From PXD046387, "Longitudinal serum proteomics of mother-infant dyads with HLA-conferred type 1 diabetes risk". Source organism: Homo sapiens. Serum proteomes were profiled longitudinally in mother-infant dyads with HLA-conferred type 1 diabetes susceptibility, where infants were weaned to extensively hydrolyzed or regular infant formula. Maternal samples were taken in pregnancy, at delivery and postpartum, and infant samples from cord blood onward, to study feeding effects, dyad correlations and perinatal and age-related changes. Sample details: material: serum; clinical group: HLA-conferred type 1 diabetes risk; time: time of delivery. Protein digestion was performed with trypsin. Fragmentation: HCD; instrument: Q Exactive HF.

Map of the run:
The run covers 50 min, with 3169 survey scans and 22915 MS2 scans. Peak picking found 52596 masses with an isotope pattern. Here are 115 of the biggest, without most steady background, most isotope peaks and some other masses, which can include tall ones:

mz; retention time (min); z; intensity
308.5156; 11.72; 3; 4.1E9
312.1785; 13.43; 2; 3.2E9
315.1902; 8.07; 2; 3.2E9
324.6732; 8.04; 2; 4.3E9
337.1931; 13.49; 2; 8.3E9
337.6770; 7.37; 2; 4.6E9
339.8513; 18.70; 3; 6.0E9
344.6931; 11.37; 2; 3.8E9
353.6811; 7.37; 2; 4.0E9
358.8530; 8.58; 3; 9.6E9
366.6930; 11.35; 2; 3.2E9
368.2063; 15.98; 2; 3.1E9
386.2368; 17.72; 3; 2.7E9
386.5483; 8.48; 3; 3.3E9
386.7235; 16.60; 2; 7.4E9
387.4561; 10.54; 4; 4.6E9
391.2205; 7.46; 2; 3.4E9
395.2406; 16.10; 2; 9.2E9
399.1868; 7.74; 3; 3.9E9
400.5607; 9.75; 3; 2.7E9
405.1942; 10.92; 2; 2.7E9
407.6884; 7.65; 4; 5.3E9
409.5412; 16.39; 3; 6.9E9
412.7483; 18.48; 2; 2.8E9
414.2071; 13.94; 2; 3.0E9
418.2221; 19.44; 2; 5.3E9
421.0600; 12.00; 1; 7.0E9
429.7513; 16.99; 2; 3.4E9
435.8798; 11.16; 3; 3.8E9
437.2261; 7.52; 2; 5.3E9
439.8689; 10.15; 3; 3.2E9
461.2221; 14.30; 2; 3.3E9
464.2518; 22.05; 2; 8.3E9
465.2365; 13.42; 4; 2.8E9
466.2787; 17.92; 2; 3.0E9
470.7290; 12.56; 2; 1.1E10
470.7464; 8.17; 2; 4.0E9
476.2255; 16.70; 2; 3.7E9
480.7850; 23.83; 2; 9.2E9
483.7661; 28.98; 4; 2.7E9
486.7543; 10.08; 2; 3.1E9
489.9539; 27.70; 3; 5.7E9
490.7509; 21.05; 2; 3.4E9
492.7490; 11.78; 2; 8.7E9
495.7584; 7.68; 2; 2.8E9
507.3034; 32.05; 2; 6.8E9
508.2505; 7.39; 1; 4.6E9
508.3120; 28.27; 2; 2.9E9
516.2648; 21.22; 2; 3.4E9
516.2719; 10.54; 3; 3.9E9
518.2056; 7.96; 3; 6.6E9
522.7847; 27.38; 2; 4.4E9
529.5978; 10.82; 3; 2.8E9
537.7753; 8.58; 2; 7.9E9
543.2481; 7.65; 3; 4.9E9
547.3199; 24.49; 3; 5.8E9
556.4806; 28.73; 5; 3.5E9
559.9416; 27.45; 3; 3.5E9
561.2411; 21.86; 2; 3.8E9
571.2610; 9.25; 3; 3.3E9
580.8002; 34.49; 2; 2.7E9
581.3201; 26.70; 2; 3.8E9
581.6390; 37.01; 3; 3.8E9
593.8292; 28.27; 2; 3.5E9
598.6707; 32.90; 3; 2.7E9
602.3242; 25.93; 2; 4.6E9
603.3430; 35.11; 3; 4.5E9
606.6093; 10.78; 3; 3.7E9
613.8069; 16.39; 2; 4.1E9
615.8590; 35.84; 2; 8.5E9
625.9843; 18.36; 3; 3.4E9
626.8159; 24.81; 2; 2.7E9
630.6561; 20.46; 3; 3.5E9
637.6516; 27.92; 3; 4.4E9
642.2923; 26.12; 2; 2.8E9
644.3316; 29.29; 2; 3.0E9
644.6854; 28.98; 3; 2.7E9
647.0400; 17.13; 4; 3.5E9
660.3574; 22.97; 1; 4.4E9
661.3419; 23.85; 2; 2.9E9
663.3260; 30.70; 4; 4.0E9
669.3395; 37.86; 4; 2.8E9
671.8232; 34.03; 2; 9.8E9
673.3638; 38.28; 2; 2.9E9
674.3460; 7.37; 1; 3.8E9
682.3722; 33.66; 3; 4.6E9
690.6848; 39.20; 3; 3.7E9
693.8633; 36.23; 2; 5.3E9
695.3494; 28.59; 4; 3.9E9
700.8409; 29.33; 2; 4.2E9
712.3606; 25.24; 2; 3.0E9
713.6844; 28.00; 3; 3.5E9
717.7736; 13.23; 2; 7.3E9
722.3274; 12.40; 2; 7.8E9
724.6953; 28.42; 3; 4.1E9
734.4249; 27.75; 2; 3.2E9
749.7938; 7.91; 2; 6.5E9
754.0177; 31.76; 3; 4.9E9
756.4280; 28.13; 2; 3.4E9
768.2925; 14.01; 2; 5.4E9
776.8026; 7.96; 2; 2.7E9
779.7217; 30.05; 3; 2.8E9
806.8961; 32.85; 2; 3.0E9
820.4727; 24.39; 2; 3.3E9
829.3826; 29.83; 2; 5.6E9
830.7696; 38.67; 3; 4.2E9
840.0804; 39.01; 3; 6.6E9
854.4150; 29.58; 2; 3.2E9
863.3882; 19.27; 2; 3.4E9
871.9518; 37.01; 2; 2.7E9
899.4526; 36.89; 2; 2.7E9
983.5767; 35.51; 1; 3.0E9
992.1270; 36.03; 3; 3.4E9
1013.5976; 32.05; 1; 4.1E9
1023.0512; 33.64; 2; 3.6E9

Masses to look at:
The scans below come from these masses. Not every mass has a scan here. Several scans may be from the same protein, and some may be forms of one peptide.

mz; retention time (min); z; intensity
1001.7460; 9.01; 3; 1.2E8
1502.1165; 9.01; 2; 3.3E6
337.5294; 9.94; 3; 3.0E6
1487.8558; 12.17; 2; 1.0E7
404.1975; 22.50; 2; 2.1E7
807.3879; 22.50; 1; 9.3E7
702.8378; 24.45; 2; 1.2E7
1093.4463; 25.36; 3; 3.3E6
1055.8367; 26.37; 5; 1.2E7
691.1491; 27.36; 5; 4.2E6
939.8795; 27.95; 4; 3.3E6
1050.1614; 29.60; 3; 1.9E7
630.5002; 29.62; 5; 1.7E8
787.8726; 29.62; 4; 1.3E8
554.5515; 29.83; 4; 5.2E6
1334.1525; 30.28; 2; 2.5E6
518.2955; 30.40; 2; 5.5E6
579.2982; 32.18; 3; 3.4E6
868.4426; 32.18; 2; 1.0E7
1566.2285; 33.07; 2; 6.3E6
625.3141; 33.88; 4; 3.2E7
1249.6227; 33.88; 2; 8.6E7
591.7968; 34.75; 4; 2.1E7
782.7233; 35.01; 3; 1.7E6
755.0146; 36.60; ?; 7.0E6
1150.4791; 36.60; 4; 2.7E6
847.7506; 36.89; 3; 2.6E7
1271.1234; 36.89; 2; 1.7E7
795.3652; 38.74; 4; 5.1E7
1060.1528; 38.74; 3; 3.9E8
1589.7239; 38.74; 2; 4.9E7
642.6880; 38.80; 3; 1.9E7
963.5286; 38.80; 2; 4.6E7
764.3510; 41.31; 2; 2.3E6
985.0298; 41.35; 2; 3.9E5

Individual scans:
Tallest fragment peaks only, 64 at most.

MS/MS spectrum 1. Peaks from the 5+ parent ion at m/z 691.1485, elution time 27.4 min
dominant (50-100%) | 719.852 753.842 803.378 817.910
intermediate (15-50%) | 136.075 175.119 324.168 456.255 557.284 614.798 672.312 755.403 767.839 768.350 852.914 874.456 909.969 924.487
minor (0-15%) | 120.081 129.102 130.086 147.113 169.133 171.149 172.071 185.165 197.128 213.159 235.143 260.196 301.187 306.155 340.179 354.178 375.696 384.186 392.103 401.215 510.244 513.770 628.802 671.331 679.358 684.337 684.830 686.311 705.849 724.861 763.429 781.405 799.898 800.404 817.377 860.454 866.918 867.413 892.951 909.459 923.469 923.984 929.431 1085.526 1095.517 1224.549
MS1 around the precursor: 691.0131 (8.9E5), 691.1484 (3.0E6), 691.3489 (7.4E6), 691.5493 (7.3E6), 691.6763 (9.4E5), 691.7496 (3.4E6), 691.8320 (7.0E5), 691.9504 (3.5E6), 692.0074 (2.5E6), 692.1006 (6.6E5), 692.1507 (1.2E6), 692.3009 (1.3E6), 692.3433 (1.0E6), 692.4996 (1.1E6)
Best candidate: SVHWYQQK[Formyl]PGQAPVLVVYDDSDRPSGIPER
Reliability: possible
Peak identities:
* 175.119 = y1
* 401.215 = y3
* 755.403 = y7
* 456.255 = y8^2+
* 513.770 = y9^2+
* 557.284 = y10^2+
* 614.798 = y11^2+
* 672.312 = y12^2+
* 753.842 = y13^2+
* 803.378 = y14^2+
* 852.914 = y15^2+
* 909.459 = y16^2+
* 324.168 = b3
* 510.244 = b4
* 929.431 = b7
* 1085.526 = b8
* 684.337 = b11^2+
* 719.852 = b12^2+
* 817.910 = b14^2+
* 874.456 = b15^2+
* 923.984 = b16^2+
* 384.186 = y3-17
* 306.155 = b3-18
* 169.133 = internal-PV-28
* 185.165 = internal-VL-28
* 197.128 = internal-PV
* 213.159 = internal-VL
* 354.178 = internal-PGQA
* 136.075 = imm. Y
* 909.969 = y16^2+ iso1
* 924.487 = b16^2+ iso1

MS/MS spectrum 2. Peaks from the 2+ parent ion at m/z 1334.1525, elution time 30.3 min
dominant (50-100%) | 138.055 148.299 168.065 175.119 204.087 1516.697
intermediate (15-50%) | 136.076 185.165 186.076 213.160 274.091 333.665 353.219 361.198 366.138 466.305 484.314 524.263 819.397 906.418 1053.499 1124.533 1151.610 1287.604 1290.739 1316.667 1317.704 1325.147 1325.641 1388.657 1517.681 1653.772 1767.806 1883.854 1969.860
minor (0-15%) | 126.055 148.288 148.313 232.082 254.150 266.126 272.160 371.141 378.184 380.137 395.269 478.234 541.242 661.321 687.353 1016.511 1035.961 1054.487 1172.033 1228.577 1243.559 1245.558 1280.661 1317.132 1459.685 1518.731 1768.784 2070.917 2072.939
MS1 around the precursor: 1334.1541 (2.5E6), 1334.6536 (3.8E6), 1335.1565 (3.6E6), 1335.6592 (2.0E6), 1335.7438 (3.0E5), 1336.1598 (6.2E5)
Best candidate: LVLSALTSDNHGATYAFSGTHYWR
Reliability: confident
Peak identities:
* 175.119 = y1
* 361.198 = y2
* 524.263 = y3
* 661.321 = y4
* 819.397 = y6
* 906.418 = y7
* 1053.499 = y8
* 1124.533 = y9
* 1287.604 = y10
* 1388.657 = y11
* 1459.685 = y12
* 1516.697 = y13
* 1653.772 = y14
* 1767.806 = y15
* 1969.860 = y17
* 2070.917 = y18
* 1035.961 = y18^2+
* 213.160 = b2
* 484.314 = b5
* 1151.610 = b11
* 395.269 = b4-18
* 466.305 = b5-18
* 185.165 = a2
* 1325.147 = parent-18^2+
* 1325.641 = parent-17^2+
* 254.150 = internal-LSA-18
* 266.126 = internal-HGA
* 272.160 = internal-LSA
* 136.076 = imm. Y

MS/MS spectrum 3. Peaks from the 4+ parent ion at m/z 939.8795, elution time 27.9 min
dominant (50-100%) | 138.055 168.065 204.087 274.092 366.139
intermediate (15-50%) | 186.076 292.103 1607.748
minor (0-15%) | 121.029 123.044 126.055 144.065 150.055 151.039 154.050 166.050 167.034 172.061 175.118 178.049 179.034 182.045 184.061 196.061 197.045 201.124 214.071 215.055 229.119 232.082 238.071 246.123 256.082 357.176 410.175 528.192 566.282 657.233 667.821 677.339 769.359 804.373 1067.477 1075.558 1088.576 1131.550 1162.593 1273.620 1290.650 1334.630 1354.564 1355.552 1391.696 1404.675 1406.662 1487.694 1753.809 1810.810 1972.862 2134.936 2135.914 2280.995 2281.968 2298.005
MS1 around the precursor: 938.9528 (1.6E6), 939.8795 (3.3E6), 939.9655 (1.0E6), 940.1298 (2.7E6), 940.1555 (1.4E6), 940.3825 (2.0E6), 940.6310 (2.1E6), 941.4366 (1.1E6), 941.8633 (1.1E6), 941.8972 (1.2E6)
Best candidate: no peptide assigned

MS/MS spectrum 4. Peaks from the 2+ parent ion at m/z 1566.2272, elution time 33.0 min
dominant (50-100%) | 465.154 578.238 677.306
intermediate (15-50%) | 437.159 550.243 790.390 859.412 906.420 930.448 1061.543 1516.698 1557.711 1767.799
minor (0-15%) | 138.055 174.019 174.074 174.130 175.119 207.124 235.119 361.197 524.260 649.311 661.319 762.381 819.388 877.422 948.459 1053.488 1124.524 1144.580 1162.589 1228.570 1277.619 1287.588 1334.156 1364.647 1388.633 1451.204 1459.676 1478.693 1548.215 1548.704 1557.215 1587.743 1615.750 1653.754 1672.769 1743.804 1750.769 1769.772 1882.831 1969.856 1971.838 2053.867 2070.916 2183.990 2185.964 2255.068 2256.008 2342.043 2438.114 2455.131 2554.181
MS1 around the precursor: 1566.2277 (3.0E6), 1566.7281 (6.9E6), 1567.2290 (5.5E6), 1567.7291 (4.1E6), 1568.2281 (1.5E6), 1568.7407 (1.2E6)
Compared with scan 2, this peptide measures about 464.15 Da heavier. Shared peaks include that scan's y10, y11, y12, y13, y14, y15, y17 and y18. Moved by the same mass: scan 2's b2 to 677.306 (b6 here), b5 to 948.459 (b9 here), b11 to 1615.750 (b15 here).
Best candidate: C[Pyro-carbamidomethyl]SPHLVLSALTSDNHGATYAFSGTHYWR
Reliability: likely
Peak identities:
* 175.119 = y1
* 361.197 = y2
* 524.260 = y3
* 661.319 = y4
* 819.388 = y6
* 906.420 = y7
* 1053.488 = y8
* 1124.524 = y9
* 1287.588 = y10
* 1388.633 = y11
* 1459.676 = y12
* 1516.698 = y13
* 1653.754 = y14
* 1767.799 = y15
* 1882.831 = y16
* 1969.856 = y17
* 2070.916 = y18
* 2183.990 = y19
* 2342.043 = y21
* 2455.131 = y22
* 1334.156 = y24^2+
* 1451.204 = y26^2+
* 465.154 = b4
* 578.238 = b5
* 677.306 = b6
* 790.390 = b7
* 877.422 = b8
* 948.459 = b9
* 1061.543 = b10
* 1162.589 = b11
* 1364.647 = b13
* 1478.693 = b14
* 1615.750 = b15
* 1672.769 = b16
* 1743.804 = b17
* 1750.769 = y15-17
* 2053.867 = y18-17
* 2438.114 = y22-17
* 859.412 = b8-18
* 930.448 = b9-18
* 1144.580 = b11-18
* 437.159 = a4
* 550.243 = a5
* 649.311 = a6
* 1557.215 = parent-18^2+
* 1557.711 = parent-17^2+
* 207.124 = internal-PH-28
* 235.119 = internal-PH

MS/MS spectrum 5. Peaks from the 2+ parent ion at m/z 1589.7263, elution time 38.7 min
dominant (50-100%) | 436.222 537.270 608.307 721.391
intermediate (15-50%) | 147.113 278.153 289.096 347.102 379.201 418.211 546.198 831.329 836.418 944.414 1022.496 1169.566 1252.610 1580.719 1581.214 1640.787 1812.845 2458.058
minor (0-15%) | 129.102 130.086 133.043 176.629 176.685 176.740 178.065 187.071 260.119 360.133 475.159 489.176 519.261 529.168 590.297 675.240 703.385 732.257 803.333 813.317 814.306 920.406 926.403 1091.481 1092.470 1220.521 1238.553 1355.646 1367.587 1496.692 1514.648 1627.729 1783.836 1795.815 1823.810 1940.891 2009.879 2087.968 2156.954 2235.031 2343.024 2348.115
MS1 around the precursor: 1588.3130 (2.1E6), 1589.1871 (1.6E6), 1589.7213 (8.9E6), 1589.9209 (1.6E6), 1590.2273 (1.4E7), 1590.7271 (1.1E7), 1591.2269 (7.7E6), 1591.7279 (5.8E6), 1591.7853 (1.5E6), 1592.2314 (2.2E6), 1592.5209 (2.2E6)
Best candidate: GEC[Carbamidomethyl]QAEGVLFFQGDREWFWDLATGTMK
Reliability: confident
Peak identities:
* 147.113 = y1
* 278.153 = y2
* 379.201 = y3
* 436.222 = y4
* 537.270 = y5
* 608.307 = y6
* 721.391 = y7
* 836.418 = y8
* 1022.496 = y9
* 1169.566 = y10
* 1355.646 = y11
* 1640.787 = y13
* 1812.845 = y15
* 1940.891 = y16
* 2087.968 = y17
* 2235.031 = y18
* 2348.115 = y19
* 1252.610 = y21^2+
* 1496.692 = y25^2+
* 187.071 = b2
* 347.102 = b3
* 475.159 = b4
* 546.198 = b5
* 675.240 = b6
* 732.257 = b7
* 831.329 = b8
* 944.414 = b9
* 1091.481 = b10
* 1238.553 = b11
* 1823.810 = b16
* 2009.879 = b17
* 2156.954 = b18
* 2343.024 = b19
* 2458.058 = b20
* 129.102 = y1-18
* 130.086 = y1-17
* 418.211 = y4-18
* 519.261 = y5-18
* 590.297 = y6-18
* 703.385 = y7-18
* 1795.815 = y15-17
* 529.168 = b5-17
* 813.317 = b8-18
* 814.306 = b8-17
* 926.403 = b9-18
* 803.333 = a8
* 1580.719 = parent-18^2+
* 1581.214 = parent-17^2+
* 289.096 = internal-C[Carbamidomethyl]Q
* 360.133 = internal-C[Carbamidomethyl]QA
* 489.176 = internal-EC[Carbamidomethyl]QA
* 133.043 = imm. C(cam)

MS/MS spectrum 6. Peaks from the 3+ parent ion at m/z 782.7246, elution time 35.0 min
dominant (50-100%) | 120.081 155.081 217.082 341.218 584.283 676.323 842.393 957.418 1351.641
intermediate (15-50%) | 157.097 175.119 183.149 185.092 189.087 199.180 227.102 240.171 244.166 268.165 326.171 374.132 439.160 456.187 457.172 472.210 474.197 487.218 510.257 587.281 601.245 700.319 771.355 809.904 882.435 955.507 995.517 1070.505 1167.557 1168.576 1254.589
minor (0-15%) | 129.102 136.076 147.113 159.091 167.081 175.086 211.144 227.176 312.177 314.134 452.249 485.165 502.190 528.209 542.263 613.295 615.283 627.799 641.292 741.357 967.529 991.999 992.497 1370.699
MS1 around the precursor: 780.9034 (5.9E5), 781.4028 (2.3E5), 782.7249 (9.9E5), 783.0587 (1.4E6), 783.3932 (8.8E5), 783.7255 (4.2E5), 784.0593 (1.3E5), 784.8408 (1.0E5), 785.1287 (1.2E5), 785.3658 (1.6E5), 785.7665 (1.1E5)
Best candidate: LLQD[Dehydrated]EFPGIPSPLDAAVEC[Carbamidomethyl]HR
Reliability: probable
Peak identities:
* 175.119 = y1
* 312.177 = y2
* 472.210 = y3
* 601.245 = y4
* 700.319 = y5
* 771.355 = y6
* 842.393 = y7
* 957.418 = y8
* 1070.505 = y9
* 1167.557 = y10
* 584.283 = y10^2+
* 1254.589 = y11
* 627.799 = y11^2+
* 1351.641 = y12
* 676.323 = y12^2+
* 809.904 = y15^2+
* 227.176 = b2
* 452.249 = b4
* 882.435 = b8
* 995.517 = b9
* 199.180 = a2
* 967.529 = a9
* 155.081 = internal-PG
* 157.097 = internal-PS-28
* 167.081 = internal-PS-18
* 183.149 = internal-IP-28
* 185.092 = internal-PS
* 211.144 = internal-IP
* 268.165 = internal-PGI
* 326.171 = internal-PLD
* 374.132 = internal-D[Dehydrated]EF
* 502.190 = internal-QD[Dehydrated]EF
* 510.257 = internal-PSPLD
* 120.081 = imm. F

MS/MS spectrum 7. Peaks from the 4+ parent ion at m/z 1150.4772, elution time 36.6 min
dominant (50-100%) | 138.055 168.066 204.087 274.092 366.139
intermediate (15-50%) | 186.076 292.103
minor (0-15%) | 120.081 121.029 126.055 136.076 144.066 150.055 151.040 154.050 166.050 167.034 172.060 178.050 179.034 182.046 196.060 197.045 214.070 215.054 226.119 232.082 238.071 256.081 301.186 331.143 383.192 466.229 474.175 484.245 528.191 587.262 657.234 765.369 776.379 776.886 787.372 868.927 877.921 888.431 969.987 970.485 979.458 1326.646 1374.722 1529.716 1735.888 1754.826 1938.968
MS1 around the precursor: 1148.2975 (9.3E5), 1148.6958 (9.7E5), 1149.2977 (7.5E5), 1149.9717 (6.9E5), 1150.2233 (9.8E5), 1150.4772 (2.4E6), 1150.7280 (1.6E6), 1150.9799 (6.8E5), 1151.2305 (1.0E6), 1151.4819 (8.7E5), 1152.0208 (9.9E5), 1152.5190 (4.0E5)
Best candidate: ALPQPQN[Glycan:HexNAc5Hex6NeuAc3]VTSLLGC[Carbamidomethyl]TH with an M+2 precursor
Reliability: probable
Peak identities:
* 474.175 = y4
* 587.262 = y5
* 787.372 = y7
* 888.431 = y8
* 1326.646 = y12
* 776.379 = y14^2+
* 138.055 = HexNAc fragment oxonium
* 144.066 = HexNAc fragment oxonium
* 168.066 = HexNAc-2H2O oxonium
* 186.076 = HexNAc-H2O oxonium
* 204.087 = HexNAc oxonium
* 274.092 = NeuAc-H2O oxonium
* 292.103 = NeuAc oxonium
* 366.139 = HexHexNAc oxonium
* 528.191 = Hex2HexNAc oxonium
* 657.234 = HexHexNAcNeuAc oxonium
* 969.987 = Y1^2+
* 1735.888 = Y0
* 1938.968 = Y1
* 226.119 = internal-PQ
* 331.143 = internal-LGC[Carbamidomethyl]
* 776.886 = y14^2+ iso1
* 970.485 = Y1^2+ iso1

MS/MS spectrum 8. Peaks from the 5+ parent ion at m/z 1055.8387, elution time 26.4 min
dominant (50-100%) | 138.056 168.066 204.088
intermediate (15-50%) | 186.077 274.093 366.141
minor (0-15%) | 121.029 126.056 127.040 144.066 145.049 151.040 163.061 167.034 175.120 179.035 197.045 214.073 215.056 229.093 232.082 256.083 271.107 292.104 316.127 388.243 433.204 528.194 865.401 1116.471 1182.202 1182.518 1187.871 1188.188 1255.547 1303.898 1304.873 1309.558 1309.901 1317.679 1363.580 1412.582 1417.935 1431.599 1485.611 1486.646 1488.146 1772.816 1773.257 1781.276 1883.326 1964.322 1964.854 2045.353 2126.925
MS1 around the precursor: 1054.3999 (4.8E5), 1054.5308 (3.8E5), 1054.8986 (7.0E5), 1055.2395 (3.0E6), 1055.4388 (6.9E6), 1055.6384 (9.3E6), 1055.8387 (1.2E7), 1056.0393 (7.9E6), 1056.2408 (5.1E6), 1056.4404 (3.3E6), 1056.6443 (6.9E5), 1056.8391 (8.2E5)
Best candidate: unknown

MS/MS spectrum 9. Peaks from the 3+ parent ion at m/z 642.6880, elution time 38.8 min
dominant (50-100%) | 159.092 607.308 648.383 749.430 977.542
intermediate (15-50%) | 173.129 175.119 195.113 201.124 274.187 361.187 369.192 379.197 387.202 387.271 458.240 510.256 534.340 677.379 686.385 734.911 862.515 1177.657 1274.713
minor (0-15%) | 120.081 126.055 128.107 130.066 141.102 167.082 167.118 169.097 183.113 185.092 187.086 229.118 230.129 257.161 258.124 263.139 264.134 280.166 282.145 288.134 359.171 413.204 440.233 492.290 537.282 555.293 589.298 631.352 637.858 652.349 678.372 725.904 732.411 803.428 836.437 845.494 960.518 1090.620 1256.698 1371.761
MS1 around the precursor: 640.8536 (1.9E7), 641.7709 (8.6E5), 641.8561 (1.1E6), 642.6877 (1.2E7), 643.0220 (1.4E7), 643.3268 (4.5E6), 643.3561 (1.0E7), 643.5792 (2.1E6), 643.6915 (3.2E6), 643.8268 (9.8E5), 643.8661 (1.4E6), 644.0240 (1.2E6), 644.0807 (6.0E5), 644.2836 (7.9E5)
Best candidate: VTWAPPPSIDLTNFLVR
Reliability: confident
Peak identities:
* 175.119 = y1
* 274.187 = y2
* 387.271 = y3
* 534.340 = y4
* 648.383 = y5
* 749.430 = y6
* 862.515 = y7
* 977.542 = y8
* 1090.620 = y9
* 1177.657 = y10
* 1274.713 = y11
* 637.858 = y11^2+
* 1371.761 = y12
* 686.385 = y12^2+
* 734.911 = y13^2+
* 201.124 = b2
* 387.202 = b3
* 458.240 = b4
* 555.293 = b5
* 652.349 = b6
* 836.437 = b8
* 257.161 = y2-17
* 631.352 = y5-17
* 732.411 = y6-17
* 845.494 = y7-17
* 960.518 = y8-17
* 1256.698 = y11-18
* 677.379 = y12-18^2+
* 725.904 = y13-18^2+
* 183.113 = b2-18
* 369.192 = b3-18
* 440.233 = b4-18
* 537.282 = b5-18
* 173.129 = a2
* 141.102 = internal-AP-28
* 167.082 = internal-PS-18
* 167.118 = internal-PP-28
* 169.097 = internal-AP
* 185.092 = internal-PS
* 195.113 = internal-PP
* 229.118 = internal-ID
* 230.129 = internal-WA-28
* 258.124 = internal-WA
* 264.134 = internal-PPS-18
* 282.145 = internal-PPS
* 288.134 = internal-TW
* 359.171 = internal-TWA
* 379.197 = internal-PPPS
* 413.204 = internal-PSID
* 510.256 = internal-PPSID
* 607.308 = internal-PPPSID
* 120.081 = imm. F
* 159.092 = imm. W

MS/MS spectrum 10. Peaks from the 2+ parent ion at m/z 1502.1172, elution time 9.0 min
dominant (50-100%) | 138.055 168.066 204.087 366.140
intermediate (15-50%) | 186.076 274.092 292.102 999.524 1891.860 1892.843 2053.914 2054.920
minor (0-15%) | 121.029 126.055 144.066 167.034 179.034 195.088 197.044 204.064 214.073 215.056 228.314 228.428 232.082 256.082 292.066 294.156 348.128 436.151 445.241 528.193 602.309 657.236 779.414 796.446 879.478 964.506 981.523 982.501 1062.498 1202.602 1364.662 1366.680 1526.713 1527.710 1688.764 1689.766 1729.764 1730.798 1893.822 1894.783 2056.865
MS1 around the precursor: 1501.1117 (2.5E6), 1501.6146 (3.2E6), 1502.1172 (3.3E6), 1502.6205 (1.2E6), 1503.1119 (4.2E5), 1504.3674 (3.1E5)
Best candidate: GHVN[Glycan:HexNAc4Hex5NeuAc2]ITR with an M+2 precursor
Reliability: probable
Peak identities:
* 195.088 = b2
* 294.156 = b3
* 138.055 = HexNAc fragment oxonium
* 144.066 = HexNAc fragment oxonium
* 168.066 = HexNAc-2H2O oxonium
* 186.076 = HexNAc-H2O oxonium
* 204.087 = HexNAc oxonium
* 274.092 = NeuAc-H2O oxonium
* 292.102 = NeuAc oxonium
* 366.140 = HexHexNAc oxonium
* 528.193 = Hex2HexNAc oxonium
* 657.236 = HexHexNAcNeuAc oxonium
* 796.446 = Y0
* 999.524 = Y1
* 1202.602 = Y2
* 1364.662 = Y3
* 1526.713 = Y4
* 1688.764 = Y5
* 1527.710 = Y4 iso1
* 1689.766 = Y5 iso1

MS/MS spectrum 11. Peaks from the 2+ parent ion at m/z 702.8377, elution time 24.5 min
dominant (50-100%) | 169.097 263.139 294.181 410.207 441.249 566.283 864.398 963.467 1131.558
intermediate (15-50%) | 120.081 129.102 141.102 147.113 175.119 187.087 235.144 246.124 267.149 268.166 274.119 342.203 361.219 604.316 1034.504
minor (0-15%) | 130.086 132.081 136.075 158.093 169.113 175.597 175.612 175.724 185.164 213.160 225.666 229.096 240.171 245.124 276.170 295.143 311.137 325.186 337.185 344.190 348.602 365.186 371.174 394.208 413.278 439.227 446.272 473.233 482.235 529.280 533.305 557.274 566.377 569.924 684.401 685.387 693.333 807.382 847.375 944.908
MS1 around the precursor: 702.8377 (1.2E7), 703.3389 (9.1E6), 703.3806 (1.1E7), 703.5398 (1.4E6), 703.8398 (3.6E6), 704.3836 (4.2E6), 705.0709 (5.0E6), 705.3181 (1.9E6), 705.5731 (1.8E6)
Best candidate: SWPAVGNC[Carbamidomethyl]SSALR
Reliability: confident
Peak identities:
* 175.119 = y1
* 446.272 = y4
* 533.305 = y5
* 693.333 = y6
* 807.382 = y7
* 864.398 = y8
* 963.467 = y9
* 482.235 = y9^2+
* 1034.504 = y10
* 1131.558 = y11
* 566.283 = y11^2+
* 274.119 = b2
* 371.174 = b3
* 158.093 = y1-17
* 847.375 = y8-17
* 473.233 = y9-18^2+
* 557.274 = y11-18^2+
* 246.124 = a2
* 268.166 = internal-PAV
* 325.186 = internal-PAVG
* 439.227 = internal-PAVGN

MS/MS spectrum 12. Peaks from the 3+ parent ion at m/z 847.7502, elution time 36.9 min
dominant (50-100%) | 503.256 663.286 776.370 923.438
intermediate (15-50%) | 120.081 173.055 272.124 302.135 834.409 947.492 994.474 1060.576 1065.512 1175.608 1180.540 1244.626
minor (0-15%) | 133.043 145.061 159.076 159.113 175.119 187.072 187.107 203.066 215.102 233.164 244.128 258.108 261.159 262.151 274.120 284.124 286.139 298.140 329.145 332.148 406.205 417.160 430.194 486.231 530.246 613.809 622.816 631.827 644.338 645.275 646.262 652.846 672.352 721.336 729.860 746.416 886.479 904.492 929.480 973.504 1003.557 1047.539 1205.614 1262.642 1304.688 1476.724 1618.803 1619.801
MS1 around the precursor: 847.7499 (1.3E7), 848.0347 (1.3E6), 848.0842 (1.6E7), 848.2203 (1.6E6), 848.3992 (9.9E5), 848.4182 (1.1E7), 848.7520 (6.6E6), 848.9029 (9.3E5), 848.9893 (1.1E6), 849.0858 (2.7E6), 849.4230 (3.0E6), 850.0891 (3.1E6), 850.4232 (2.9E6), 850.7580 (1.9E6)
Best candidate: [Carbamyl]-EVGTPHGIILDSVDAAFIC[Carbamidomethyl]PGSSR
Reliability: probable
Peak identities:
* 175.119 = y1
* 262.151 = y2
* 406.205 = y4
* 503.256 = y5
* 663.286 = y6
* 332.148 = y6^2+
* 776.370 = y7
* 923.438 = y8
* 994.474 = y9
* 1065.512 = y10
* 1180.540 = y11
* 173.055 = b1
* 272.124 = b2
* 329.145 = b3
* 430.194 = b4
* 834.409 = b8
* 947.492 = b9
* 1060.576 = b10
* 1175.608 = b11
* 1262.642 = b12
* 631.827 = b12^2+
* 1476.724 = b14
* 1618.803 = b16
* 486.231 = y5-17
* 645.275 = y6-18
* 646.262 = y6-17
* 929.480 = b9-18
* 1244.626 = b12-18
* 622.816 = b12-18^2+
* 672.352 = b13-18^2+
* 729.860 = b14-18^2+
* 145.061 = a1
* 244.128 = a2
* 159.076 = internal-GT
* 159.113 = internal-SV-28
* 187.072 = internal-DA
* 187.107 = internal-SV
* 203.066 = internal-DS
* 215.102 = internal-VD
* 233.164 = internal-FI-28
* 258.108 = internal-DAA
* 261.159 = internal-FI
* 274.120 = internal-IC[Carbamidomethyl]
* 284.124 = internal-DSV-18
* 286.139 = internal-VDA
* 302.135 = internal-DSV
* 417.160 = internal-DSVD
* 120.081 = imm. F
* 133.043 = imm. C(cam)
* 1619.801 = b16 iso1

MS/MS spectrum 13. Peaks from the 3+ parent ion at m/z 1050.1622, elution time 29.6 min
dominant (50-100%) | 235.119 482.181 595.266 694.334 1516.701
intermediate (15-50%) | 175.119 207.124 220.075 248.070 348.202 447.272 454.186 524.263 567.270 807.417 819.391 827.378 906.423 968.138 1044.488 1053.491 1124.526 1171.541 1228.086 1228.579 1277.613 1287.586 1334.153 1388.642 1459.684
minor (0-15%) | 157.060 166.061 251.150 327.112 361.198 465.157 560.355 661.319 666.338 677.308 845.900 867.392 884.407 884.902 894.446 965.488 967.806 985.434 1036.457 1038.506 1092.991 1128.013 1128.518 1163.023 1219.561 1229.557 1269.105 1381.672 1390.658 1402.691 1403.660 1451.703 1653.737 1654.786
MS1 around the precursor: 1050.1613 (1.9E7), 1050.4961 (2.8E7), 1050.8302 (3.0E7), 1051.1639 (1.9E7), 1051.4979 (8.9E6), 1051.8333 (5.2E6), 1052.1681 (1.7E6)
Relative to scan 2, the neutral mass is about 481.17 Da heavier. Shared peaks include that scan's y6, y7, y8, y9, y10, y11, y12 and y13. Moved by the same mass: scan 2's b2 to 694.334 (b6 here), b5 to 965.488 (b9 here).
Best candidate: C[Carbamidomethyl]SPHLVLSALTSDNHGATYAFSGTHYWR
Reliability: confident
Peak identities:
* 175.119 = y1
* 361.198 = y2
* 524.263 = y3
* 661.319 = y4
* 819.391 = y6
* 906.423 = y7
* 1053.491 = y8
* 1124.526 = y9
* 1287.586 = y10
* 1388.642 = y11
* 1459.684 = y12
* 1516.701 = y13
* 827.378 = y14^2+
* 884.407 = y15^2+
* 985.434 = y17^2+
* 1128.013 = y20^2+
* 1171.541 = y21^2+
* 1228.086 = y22^2+
* 1277.613 = y23^2+
* 1334.153 = y24^2+
* 1402.691 = y25^2+
* 967.806 = y26^3+
* 248.070 = b2
* 482.181 = b4
* 595.266 = b5
* 694.334 = b6
* 807.417 = b7
* 894.446 = b8
* 965.488 = b9
* 1381.672 = b13
* 1036.457 = y8-17
* 1163.023 = y21-17^2+
* 1219.561 = y22-17^2+
* 1269.105 = y23-17^2+
* 327.112 = b3-18
* 220.075 = a2
* 454.186 = a4
* 567.270 = a5
* 666.338 = a6
* 1044.488 = parent-17^3+
* 207.124 = internal-PH-28
* 235.119 = internal-PH
* 251.150 = internal-HL
* 348.202 = internal-PHL
* 447.272 = internal-PHLV
* 560.355 = internal-PHLVL
* 884.902 = y15^2+ iso1
* 968.138 = y26^3+ iso1
* 1128.518 = y20^2+ iso1
* 1228.579 = y22^2+ iso1

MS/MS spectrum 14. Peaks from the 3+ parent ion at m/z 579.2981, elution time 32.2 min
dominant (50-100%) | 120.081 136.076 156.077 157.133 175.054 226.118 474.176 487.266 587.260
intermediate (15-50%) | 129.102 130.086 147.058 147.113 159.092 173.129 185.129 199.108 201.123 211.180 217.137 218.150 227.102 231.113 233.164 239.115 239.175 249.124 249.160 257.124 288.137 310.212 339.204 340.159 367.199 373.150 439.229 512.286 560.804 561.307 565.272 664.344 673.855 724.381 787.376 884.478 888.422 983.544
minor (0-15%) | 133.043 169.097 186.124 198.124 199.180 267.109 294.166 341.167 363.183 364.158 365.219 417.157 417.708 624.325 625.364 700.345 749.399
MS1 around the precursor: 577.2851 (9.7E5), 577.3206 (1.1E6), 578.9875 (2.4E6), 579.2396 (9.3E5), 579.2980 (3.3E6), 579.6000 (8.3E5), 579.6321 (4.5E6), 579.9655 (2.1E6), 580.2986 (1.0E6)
Best candidate: ALPQPQNVTSLLGC[Carbamidomethyl]TH
Reliability: confident
Peak identities:
* 156.077 = y1
* 257.124 = y2
* 417.157 = y3
* 474.176 = y4
* 587.260 = y5
* 700.345 = y6
* 787.376 = y7
* 888.422 = y8
* 185.129 = b2
* 749.399 = b7
* 239.115 = y2-18
* 157.133 = a2
* 339.204 = internal-LPQ
* 340.159 = internal-PQN
* 439.229 = internal-PQNV
* 565.272 = internal-PQPQN
* 664.344 = internal-PQPQNV
* 133.043 = imm. C(cam)

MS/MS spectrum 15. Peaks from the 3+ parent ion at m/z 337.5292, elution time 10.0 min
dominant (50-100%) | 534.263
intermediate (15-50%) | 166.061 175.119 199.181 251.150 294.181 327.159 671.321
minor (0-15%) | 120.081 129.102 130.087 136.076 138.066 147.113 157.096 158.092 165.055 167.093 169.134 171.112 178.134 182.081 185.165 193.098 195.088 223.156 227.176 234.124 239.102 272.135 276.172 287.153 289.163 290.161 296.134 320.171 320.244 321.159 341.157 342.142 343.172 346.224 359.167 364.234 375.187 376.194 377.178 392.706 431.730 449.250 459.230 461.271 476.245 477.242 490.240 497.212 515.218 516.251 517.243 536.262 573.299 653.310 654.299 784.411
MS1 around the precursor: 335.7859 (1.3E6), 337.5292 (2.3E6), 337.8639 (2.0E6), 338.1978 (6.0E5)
Best candidate: LLHAETK[Carbamyl]R
Reliability: possible
Peak identities:
* 175.119 = y1
* 346.224 = y2
* 784.411 = y6
* 392.706 = y6^2+
* 449.250 = y7^2+
* 227.176 = b2
* 364.234 = b3
* 158.092 = y1-17
* 199.181 = a2

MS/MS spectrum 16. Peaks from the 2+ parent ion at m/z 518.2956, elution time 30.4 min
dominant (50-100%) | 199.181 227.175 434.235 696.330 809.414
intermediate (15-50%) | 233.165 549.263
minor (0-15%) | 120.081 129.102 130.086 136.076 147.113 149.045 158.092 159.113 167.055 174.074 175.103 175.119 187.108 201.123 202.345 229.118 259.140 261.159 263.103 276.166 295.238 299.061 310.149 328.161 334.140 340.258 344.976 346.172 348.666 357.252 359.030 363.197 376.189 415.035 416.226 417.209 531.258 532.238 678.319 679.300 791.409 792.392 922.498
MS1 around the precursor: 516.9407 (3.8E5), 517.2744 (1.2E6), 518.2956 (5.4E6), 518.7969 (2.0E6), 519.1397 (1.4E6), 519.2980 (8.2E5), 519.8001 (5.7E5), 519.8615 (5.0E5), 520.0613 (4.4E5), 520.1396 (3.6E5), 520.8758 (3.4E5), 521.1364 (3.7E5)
Best candidate: ILLFT[Formyl]STGR
Reliability: unlikely
Could also be: ILLTFS[Formyl]TGR - unlikely; ILLT[Formyl]FSTGR - unlikely; ILLTFST[Formyl]GR - unlikely
Peak identities (top candidate):
* 175.119 = y1
* 549.263 = y5
* 696.330 = y6
* 348.666 = y6^2+
* 809.414 = y7
* 922.498 = y8
* 227.175 = b2
* 340.258 = b3
* 158.092 = y1-17
* 532.238 = y5-17
* 678.319 = y6-18
* 679.300 = y6-17
* 791.409 = y7-18
* 792.392 = y7-17
* 199.181 = a2
* 233.165 = internal-LF-28
* 261.159 = internal-LF
* 120.081 = imm. F

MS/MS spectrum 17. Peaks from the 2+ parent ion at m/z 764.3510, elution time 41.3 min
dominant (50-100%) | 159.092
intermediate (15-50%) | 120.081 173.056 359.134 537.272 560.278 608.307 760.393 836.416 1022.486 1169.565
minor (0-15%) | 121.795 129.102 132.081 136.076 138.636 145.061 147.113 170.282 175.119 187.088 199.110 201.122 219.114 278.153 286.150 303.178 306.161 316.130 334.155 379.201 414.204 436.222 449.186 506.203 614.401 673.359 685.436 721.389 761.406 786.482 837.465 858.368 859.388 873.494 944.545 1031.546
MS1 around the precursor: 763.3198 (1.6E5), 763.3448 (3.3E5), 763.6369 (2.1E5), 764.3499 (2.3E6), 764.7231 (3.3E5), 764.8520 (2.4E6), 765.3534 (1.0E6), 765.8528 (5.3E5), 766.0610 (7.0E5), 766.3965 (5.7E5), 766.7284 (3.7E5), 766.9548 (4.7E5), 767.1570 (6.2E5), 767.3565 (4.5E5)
Relative to scan 5, the neutral mass is about 1650.75 Da lighter. Recurring here: scan 5's y3, y4, y5, y6, y7, y8, y9 and y10. Shifted by that mass: scan 5's b16 to 173.056 (b1 here), b17 to 359.134 (b2 here), b18 to 506.203 (b3 here).
Best candidate: [Carbamyl]-EWFWDLATGTMK
Reliability: probable
Peak identities:
* 147.113 = y1
* 278.153 = y2
* 379.201 = y3
* 436.222 = y4
* 537.272 = y5
* 608.307 = y6
* 721.389 = y7
* 836.416 = y8
* 1022.486 = y9
* 1169.565 = y10
* 173.056 = b1
* 359.134 = b2
* 506.203 = b3
* 129.102 = y1-18
* 145.061 = a1
* 306.161 = internal-WF-28
* 334.155 = internal-WF
* 120.081 = imm. F
* 159.092 = imm. W

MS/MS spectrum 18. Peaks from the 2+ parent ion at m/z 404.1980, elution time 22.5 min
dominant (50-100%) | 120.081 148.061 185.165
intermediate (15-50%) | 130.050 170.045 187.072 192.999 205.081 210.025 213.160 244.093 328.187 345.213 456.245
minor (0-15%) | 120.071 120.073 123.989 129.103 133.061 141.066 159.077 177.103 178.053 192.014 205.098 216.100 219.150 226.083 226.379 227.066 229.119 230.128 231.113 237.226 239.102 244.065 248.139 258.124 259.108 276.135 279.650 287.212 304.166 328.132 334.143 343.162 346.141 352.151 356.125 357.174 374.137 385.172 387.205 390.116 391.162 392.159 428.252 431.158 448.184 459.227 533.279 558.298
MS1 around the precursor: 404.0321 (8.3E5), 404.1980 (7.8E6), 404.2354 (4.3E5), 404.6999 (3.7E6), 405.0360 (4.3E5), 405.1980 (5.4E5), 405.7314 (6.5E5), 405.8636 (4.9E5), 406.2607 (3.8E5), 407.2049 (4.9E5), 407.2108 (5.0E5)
Best candidate: VIDQFGE
Reliability: probable
Peak identities:
* 148.061 = y1
* 205.081 = y2
* 352.151 = y3
* 213.160 = b2
* 328.187 = b3
* 456.245 = b4
* 130.050 = y1-18
* 187.072 = y2-18
* 334.143 = y3-18
* 185.165 = a2
* 428.252 = a4
* 177.103 = internal-FG-28
* 205.098 = internal-FG
* 229.119 = internal-ID
* 244.093 = internal-DQ
* 248.139 = internal-QF-28
* 276.135 = internal-QF
* 357.174 = internal-IDQ
* 391.162 = internal-DQF
* 448.184 = internal-DQFG
* 120.081 = imm. F

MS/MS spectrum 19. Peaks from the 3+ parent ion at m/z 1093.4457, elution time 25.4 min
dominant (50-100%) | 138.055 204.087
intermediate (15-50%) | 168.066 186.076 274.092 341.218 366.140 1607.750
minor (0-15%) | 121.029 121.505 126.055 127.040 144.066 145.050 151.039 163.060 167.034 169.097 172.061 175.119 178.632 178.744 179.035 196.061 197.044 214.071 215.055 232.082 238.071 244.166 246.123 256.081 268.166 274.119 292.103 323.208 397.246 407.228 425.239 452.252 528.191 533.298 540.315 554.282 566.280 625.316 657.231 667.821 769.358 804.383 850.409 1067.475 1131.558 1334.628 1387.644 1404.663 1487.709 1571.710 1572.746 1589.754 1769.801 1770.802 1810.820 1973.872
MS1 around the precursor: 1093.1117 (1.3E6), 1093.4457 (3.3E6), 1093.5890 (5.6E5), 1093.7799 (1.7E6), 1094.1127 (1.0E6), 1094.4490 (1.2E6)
Best candidate: SWPAVGN[Glycan:HexNAc3Hex6NeuAc1]C[Carbamidomethyl]SSALR with an M+1 precursor
Reliability: probable
Peak identities:
* 175.119 = y1
* 533.298 = y5
* 1131.558 = y11
* 566.280 = y11^2+
* 274.119 = b2
* 246.123 = a2
* 138.055 = HexNAc fragment oxonium
* 144.066 = HexNAc fragment oxonium
* 168.066 = HexNAc-2H2O oxonium
* 186.076 = HexNAc-H2O oxonium
* 204.087 = HexNAc oxonium
* 274.092 = NeuAc-H2O oxonium
* 292.103 = NeuAc oxonium
* 366.140 = HexHexNAc oxonium
* 528.191 = Hex2HexNAc oxonium
* 657.231 = HexHexNAcNeuAc oxonium
* 804.383 = Y1^2+
* 1404.663 = Y0
* 1607.750 = Y1
* 1810.820 = Y2
* 169.097 = internal-PA
* 268.166 = internal-PAV

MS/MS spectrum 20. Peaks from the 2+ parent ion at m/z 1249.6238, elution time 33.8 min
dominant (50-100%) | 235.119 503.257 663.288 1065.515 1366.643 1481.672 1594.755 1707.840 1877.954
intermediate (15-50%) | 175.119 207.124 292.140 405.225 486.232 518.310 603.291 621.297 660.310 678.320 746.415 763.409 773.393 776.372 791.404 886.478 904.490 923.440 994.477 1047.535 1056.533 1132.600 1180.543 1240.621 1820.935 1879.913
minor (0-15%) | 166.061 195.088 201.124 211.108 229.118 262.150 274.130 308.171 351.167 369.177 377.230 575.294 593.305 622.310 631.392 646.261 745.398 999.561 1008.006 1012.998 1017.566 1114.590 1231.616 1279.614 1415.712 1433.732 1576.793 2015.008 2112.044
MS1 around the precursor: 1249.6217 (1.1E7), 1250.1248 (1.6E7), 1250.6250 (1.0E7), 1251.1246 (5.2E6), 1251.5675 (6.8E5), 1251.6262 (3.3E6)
Compared with scan 12, the neutral mass is about 43.00 Da lighter. Recurring here: scan 12's y2, y5, y6, y7, y8, y9, y10 and y11. Moved by the same mass: scan 12's b8 to 791.404, b9 to 904.490, b10 to 1017.566, b11 to 1132.600, b14 to 1433.732.
Best candidate: EVGTPHGIILDSVDAAFIC[Carbamidomethyl]PGSSR
Reliability: confident
Peak identities:
* 175.119 = y1
* 262.150 = y2
* 503.257 = y5
* 663.288 = y6
* 776.372 = y7
* 923.440 = y8
* 994.477 = y9
* 1065.515 = y10
* 1180.543 = y11
* 1279.614 = y12
* 1366.643 = y13
* 1481.672 = y14
* 1594.755 = y15
* 1707.840 = y16
* 1820.935 = y17
* 1877.954 = y18
* 2015.008 = y19
* 1008.006 = y19^2+
* 2112.044 = y20
* 1056.533 = y20^2+
* 229.118 = b2
* 621.297 = b6
* 678.320 = b7
* 791.404 = b8
* 904.490 = b9
* 1017.566 = b10
* 1132.600 = b11
* 1433.732 = b14
* 486.232 = y5-17
* 646.261 = y6-17
* 1047.535 = y20-18^2+
* 211.108 = b2-18
* 369.177 = b4-18
* 603.291 = b6-18
* 660.310 = b7-18
* 773.393 = b8-18
* 886.478 = b9-18
* 999.561 = b10-18
* 1114.590 = b11-18
* 1415.712 = b14-18
* 201.124 = a2
* 593.305 = a6
* 763.409 = a8
* 1240.621 = parent-18^2+
* 195.088 = internal-HG
* 207.124 = internal-PH-28
* 235.119 = internal-PH
* 292.140 = internal-PHG
* 308.171 = internal-HGI
* 405.225 = internal-PHGI
* 518.310 = internal-PHGII
* 631.392 = internal-PHGIIL

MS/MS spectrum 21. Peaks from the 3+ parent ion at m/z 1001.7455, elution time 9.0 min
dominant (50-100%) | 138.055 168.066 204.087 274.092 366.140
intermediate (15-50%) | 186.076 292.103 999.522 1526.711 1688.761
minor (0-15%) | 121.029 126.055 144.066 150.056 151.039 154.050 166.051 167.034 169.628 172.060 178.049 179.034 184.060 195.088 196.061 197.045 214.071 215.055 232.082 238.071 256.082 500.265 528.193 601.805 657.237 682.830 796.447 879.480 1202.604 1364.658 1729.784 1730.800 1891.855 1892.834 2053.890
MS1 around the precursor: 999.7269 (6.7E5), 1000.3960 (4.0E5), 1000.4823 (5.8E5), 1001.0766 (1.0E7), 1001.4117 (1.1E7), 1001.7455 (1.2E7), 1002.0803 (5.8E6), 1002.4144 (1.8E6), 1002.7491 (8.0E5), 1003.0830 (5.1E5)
Best candidate: none found

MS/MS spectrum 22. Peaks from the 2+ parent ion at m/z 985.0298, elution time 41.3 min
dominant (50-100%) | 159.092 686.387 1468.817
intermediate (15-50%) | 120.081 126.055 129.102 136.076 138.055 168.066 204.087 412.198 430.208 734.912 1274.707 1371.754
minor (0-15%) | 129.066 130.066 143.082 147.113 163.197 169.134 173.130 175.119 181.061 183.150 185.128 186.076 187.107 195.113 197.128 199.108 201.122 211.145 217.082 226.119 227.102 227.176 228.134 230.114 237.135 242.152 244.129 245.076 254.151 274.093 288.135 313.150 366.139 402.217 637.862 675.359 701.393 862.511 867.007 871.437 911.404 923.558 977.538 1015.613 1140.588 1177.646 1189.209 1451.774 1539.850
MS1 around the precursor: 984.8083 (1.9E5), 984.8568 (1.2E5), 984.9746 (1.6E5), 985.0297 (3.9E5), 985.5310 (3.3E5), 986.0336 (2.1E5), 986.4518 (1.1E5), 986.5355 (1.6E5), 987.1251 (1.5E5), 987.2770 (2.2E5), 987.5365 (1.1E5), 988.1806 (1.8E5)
Against scan 9, this peptide measures about 43.00 Da heavier. Recurring here: that scan's y7, y8, y10, y11, y11^2+, y12, y12^2+ and y13^2+. Moved by the same mass: scan 9's b2 to 244.129, b3 to 430.208.
Best candidate: [Carbamyl]-VTWAPPPSIDLTNFLVR
Reliability: likely
Peak identities:
* 175.119 = y1
* 862.511 = y7
* 977.538 = y8
* 1177.646 = y10
* 1274.707 = y11
* 637.862 = y11^2+
* 1371.754 = y12
* 686.387 = y12^2+
* 1468.817 = y13
* 734.912 = y13^2+
* 1539.850 = y14
* 143.082 = b1
* 244.129 = b2
* 430.208 = b3
* 1451.774 = y13-17
* 226.119 = b2-18
* 412.198 = b3-18
* 402.217 = a3
* 173.130 = internal-SI-28
* 195.113 = internal-PP
* 201.122 = internal-SI
* 288.135 = internal-TW
* 120.081 = imm. F
* 159.092 = imm. W

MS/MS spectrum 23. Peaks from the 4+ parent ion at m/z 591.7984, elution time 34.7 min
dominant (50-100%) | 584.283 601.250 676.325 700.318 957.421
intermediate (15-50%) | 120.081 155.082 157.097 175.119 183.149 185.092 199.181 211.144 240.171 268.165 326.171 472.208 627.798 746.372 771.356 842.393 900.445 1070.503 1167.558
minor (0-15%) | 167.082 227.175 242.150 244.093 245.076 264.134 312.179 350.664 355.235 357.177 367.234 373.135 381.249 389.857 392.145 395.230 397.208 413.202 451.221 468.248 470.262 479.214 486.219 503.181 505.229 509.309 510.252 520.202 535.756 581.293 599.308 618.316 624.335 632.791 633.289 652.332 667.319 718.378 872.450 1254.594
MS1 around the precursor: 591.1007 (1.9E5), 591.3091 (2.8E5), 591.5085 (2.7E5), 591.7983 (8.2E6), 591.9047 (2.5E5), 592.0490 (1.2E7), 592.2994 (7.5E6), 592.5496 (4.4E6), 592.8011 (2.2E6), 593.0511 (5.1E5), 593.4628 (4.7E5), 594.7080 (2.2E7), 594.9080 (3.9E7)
Relative to scan 6, the neutral mass is about 18.01 Da heavier. Shared peaks include that scan's y7, y8, y9, y10, y10^2+, y11, y11^2+ and y12^2+. Shifted by that mass: scan 6's b4 to 470.262, b8 to 900.445.
Best candidate: LLQDEFPGIPSPLDAAVEC[Carbamidomethyl]HR
Reliability: confident
Peak identities:
* 175.119 = y1
* 312.179 = y2
* 472.208 = y3
* 601.250 = y4
* 700.318 = y5
* 350.664 = y5^2+
* 771.356 = y6
* 842.393 = y7
* 957.421 = y8
* 479.214 = y8^2+
* 1070.503 = y9
* 535.756 = y9^2+
* 1167.558 = y10
* 584.283 = y10^2+
* 389.857 = y10^3+
* 1254.594 = y11
* 627.798 = y11^2+
* 676.325 = y12^2+
* 451.221 = y12^3+
* 227.175 = b2
* 355.235 = b3
* 470.262 = b4
* 599.308 = b5
* 746.372 = b6
* 900.445 = b8
* 667.319 = y12-18^2+
* 581.293 = b5-18
* 199.181 = a2
* 718.378 = a6
* 872.450 = a8
* 155.082 = internal-PG
* 157.097 = internal-PS-28
* 167.082 = internal-PS-18
* 183.149 = internal-IP-28
* 185.092 = internal-PS
* 211.144 = internal-IP
* 242.150 = internal-LQ
* 244.093 = internal-QD
* 245.076 = internal-DE
* 268.165 = internal-PGI
* 326.171 = internal-PLD
* 357.177 = internal-LQD
* 373.135 = internal-QDE
* 392.145 = internal-DEF
* 395.230 = internal-IPSP
* 397.208 = internal-PLDA
* 413.202 = internal-SPLD
* 468.248 = internal-PLDAA
* 486.219 = internal-LQDE
* 510.252 = internal-PSPLD
* 520.202 = internal-QDEF
* 120.081 = imm. F

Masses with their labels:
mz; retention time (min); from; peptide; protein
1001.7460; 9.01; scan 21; unknown; -
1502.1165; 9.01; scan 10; GHVN[Glycan:HexNAc4Hex5NeuAc2]ITR with an M+2 precursor; F2
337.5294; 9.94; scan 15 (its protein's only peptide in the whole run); LLHAETK[Carbamyl]R (only a guess); DLGAP2, if the peptide is right (rests on one peptide)
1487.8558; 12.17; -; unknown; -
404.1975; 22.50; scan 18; VIDQFGE; F2 (or a close relative)
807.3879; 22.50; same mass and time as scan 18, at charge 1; VIDQFGE; F2 (or a close relative)
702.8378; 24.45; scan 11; SWPAVGNC[Carbamidomethyl]SSALR; HPX
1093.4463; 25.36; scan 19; SWPAVGN[Glycan:HexNAc3Hex6NeuAc1]C[Carbamidomethyl]SSALR with an M+1 precursor; HPX
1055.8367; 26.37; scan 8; unknown; -
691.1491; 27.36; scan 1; SVHWYQQK[Formyl]PGQAPVLVVYDDSDRPSGIPER (uncertain); IGLV3-21, if the peptide is right
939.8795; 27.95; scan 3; unknown; -
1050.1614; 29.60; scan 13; C[Carbamidomethyl]SPHLVLSALTSDNHGATYAFSGTHYWR; HPX
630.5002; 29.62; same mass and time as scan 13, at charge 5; C[Carbamidomethyl]SPHLVLSALTSDNHGATYAFSGTHYWR; HPX
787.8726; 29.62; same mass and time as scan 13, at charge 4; C[Carbamidomethyl]SPHLVLSALTSDNHGATYAFSGTHYWR; HPX
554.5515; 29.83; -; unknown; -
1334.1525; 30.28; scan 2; LVLSALTSDNHGATYAFSGTHYWR; HPX
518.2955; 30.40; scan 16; ILLFT[Formyl]STGR (only a guess); -
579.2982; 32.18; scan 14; ALPQPQNVTSLLGC[Carbamidomethyl]TH; HPX
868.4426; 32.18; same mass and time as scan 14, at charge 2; ALPQPQNVTSLLGC[Carbamidomethyl]TH; HPX
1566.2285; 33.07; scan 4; C[Pyro-carbamidomethyl]SPHLVLSALTSDNHGATYAFSGTHYWR (uncertain); HPX, if the peptide is right
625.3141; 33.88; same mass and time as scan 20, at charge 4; EVGTPHGIILDSVDAAFIC[Carbamidomethyl]PGSSR; HPX
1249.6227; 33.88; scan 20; EVGTPHGIILDSVDAAFIC[Carbamidomethyl]PGSSR; HPX
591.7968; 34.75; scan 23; LLQDEFPGIPSPLDAAVEC[Carbamidomethyl]HR; HPX
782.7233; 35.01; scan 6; LLQD[Dehydrated]EFPGIPSPLDAAVEC[Carbamidomethyl]HR; HPX
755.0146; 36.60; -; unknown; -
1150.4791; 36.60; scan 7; ALPQPQN[Glycan:HexNAc5Hex6NeuAc3]VTSLLGC[Carbamidomethyl]TH with an M+2 precursor; HPX
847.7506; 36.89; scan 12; [Carbamyl]-EVGTPHGIILDSVDAAFIC[Carbamidomethyl]PGSSR; HPX
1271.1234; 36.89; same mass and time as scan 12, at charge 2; [Carbamyl]-EVGTPHGIILDSVDAAFIC[Carbamidomethyl]PGSSR; HPX
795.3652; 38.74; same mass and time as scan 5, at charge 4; GEC[Carbamidomethyl]QAEGVLFFQGDREWFWDLATGTMK; HPX
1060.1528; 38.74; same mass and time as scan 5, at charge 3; GEC[Carbamidomethyl]QAEGVLFFQGDREWFWDLATGTMK; HPX
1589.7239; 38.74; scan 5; GEC[Carbamidomethyl]QAEGVLFFQGDREWFWDLATGTMK; HPX
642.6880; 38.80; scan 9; VTWAPPPSIDLTNFLVR; FN1
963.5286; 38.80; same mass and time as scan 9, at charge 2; VTWAPPPSIDLTNFLVR; FN1
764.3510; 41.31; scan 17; [Carbamyl]-EWFWDLATGTMK; HPX
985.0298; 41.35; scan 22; [Carbamyl]-VTWAPPPSIDLTNFLVR (uncertain); FN1, if the peptide is right

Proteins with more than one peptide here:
- Scans 2, 5, 6, 7, 11, 12, 13, 14, 17, 19, 20 and 23: 8 peptides of Hemopexin (HPX, P02790). These scans cover residues 131-178, 181-193, 257-284, 348-371 and 447-462 of its 462 residues. Scan 4 may belong here too.
- Scans 10 and 18: 2 peptides of Prothrombin (F2, P00734). These scans cover residues 118-124 and 616-622 of its 622 residues. 1 of the peptides could also come from a close relative.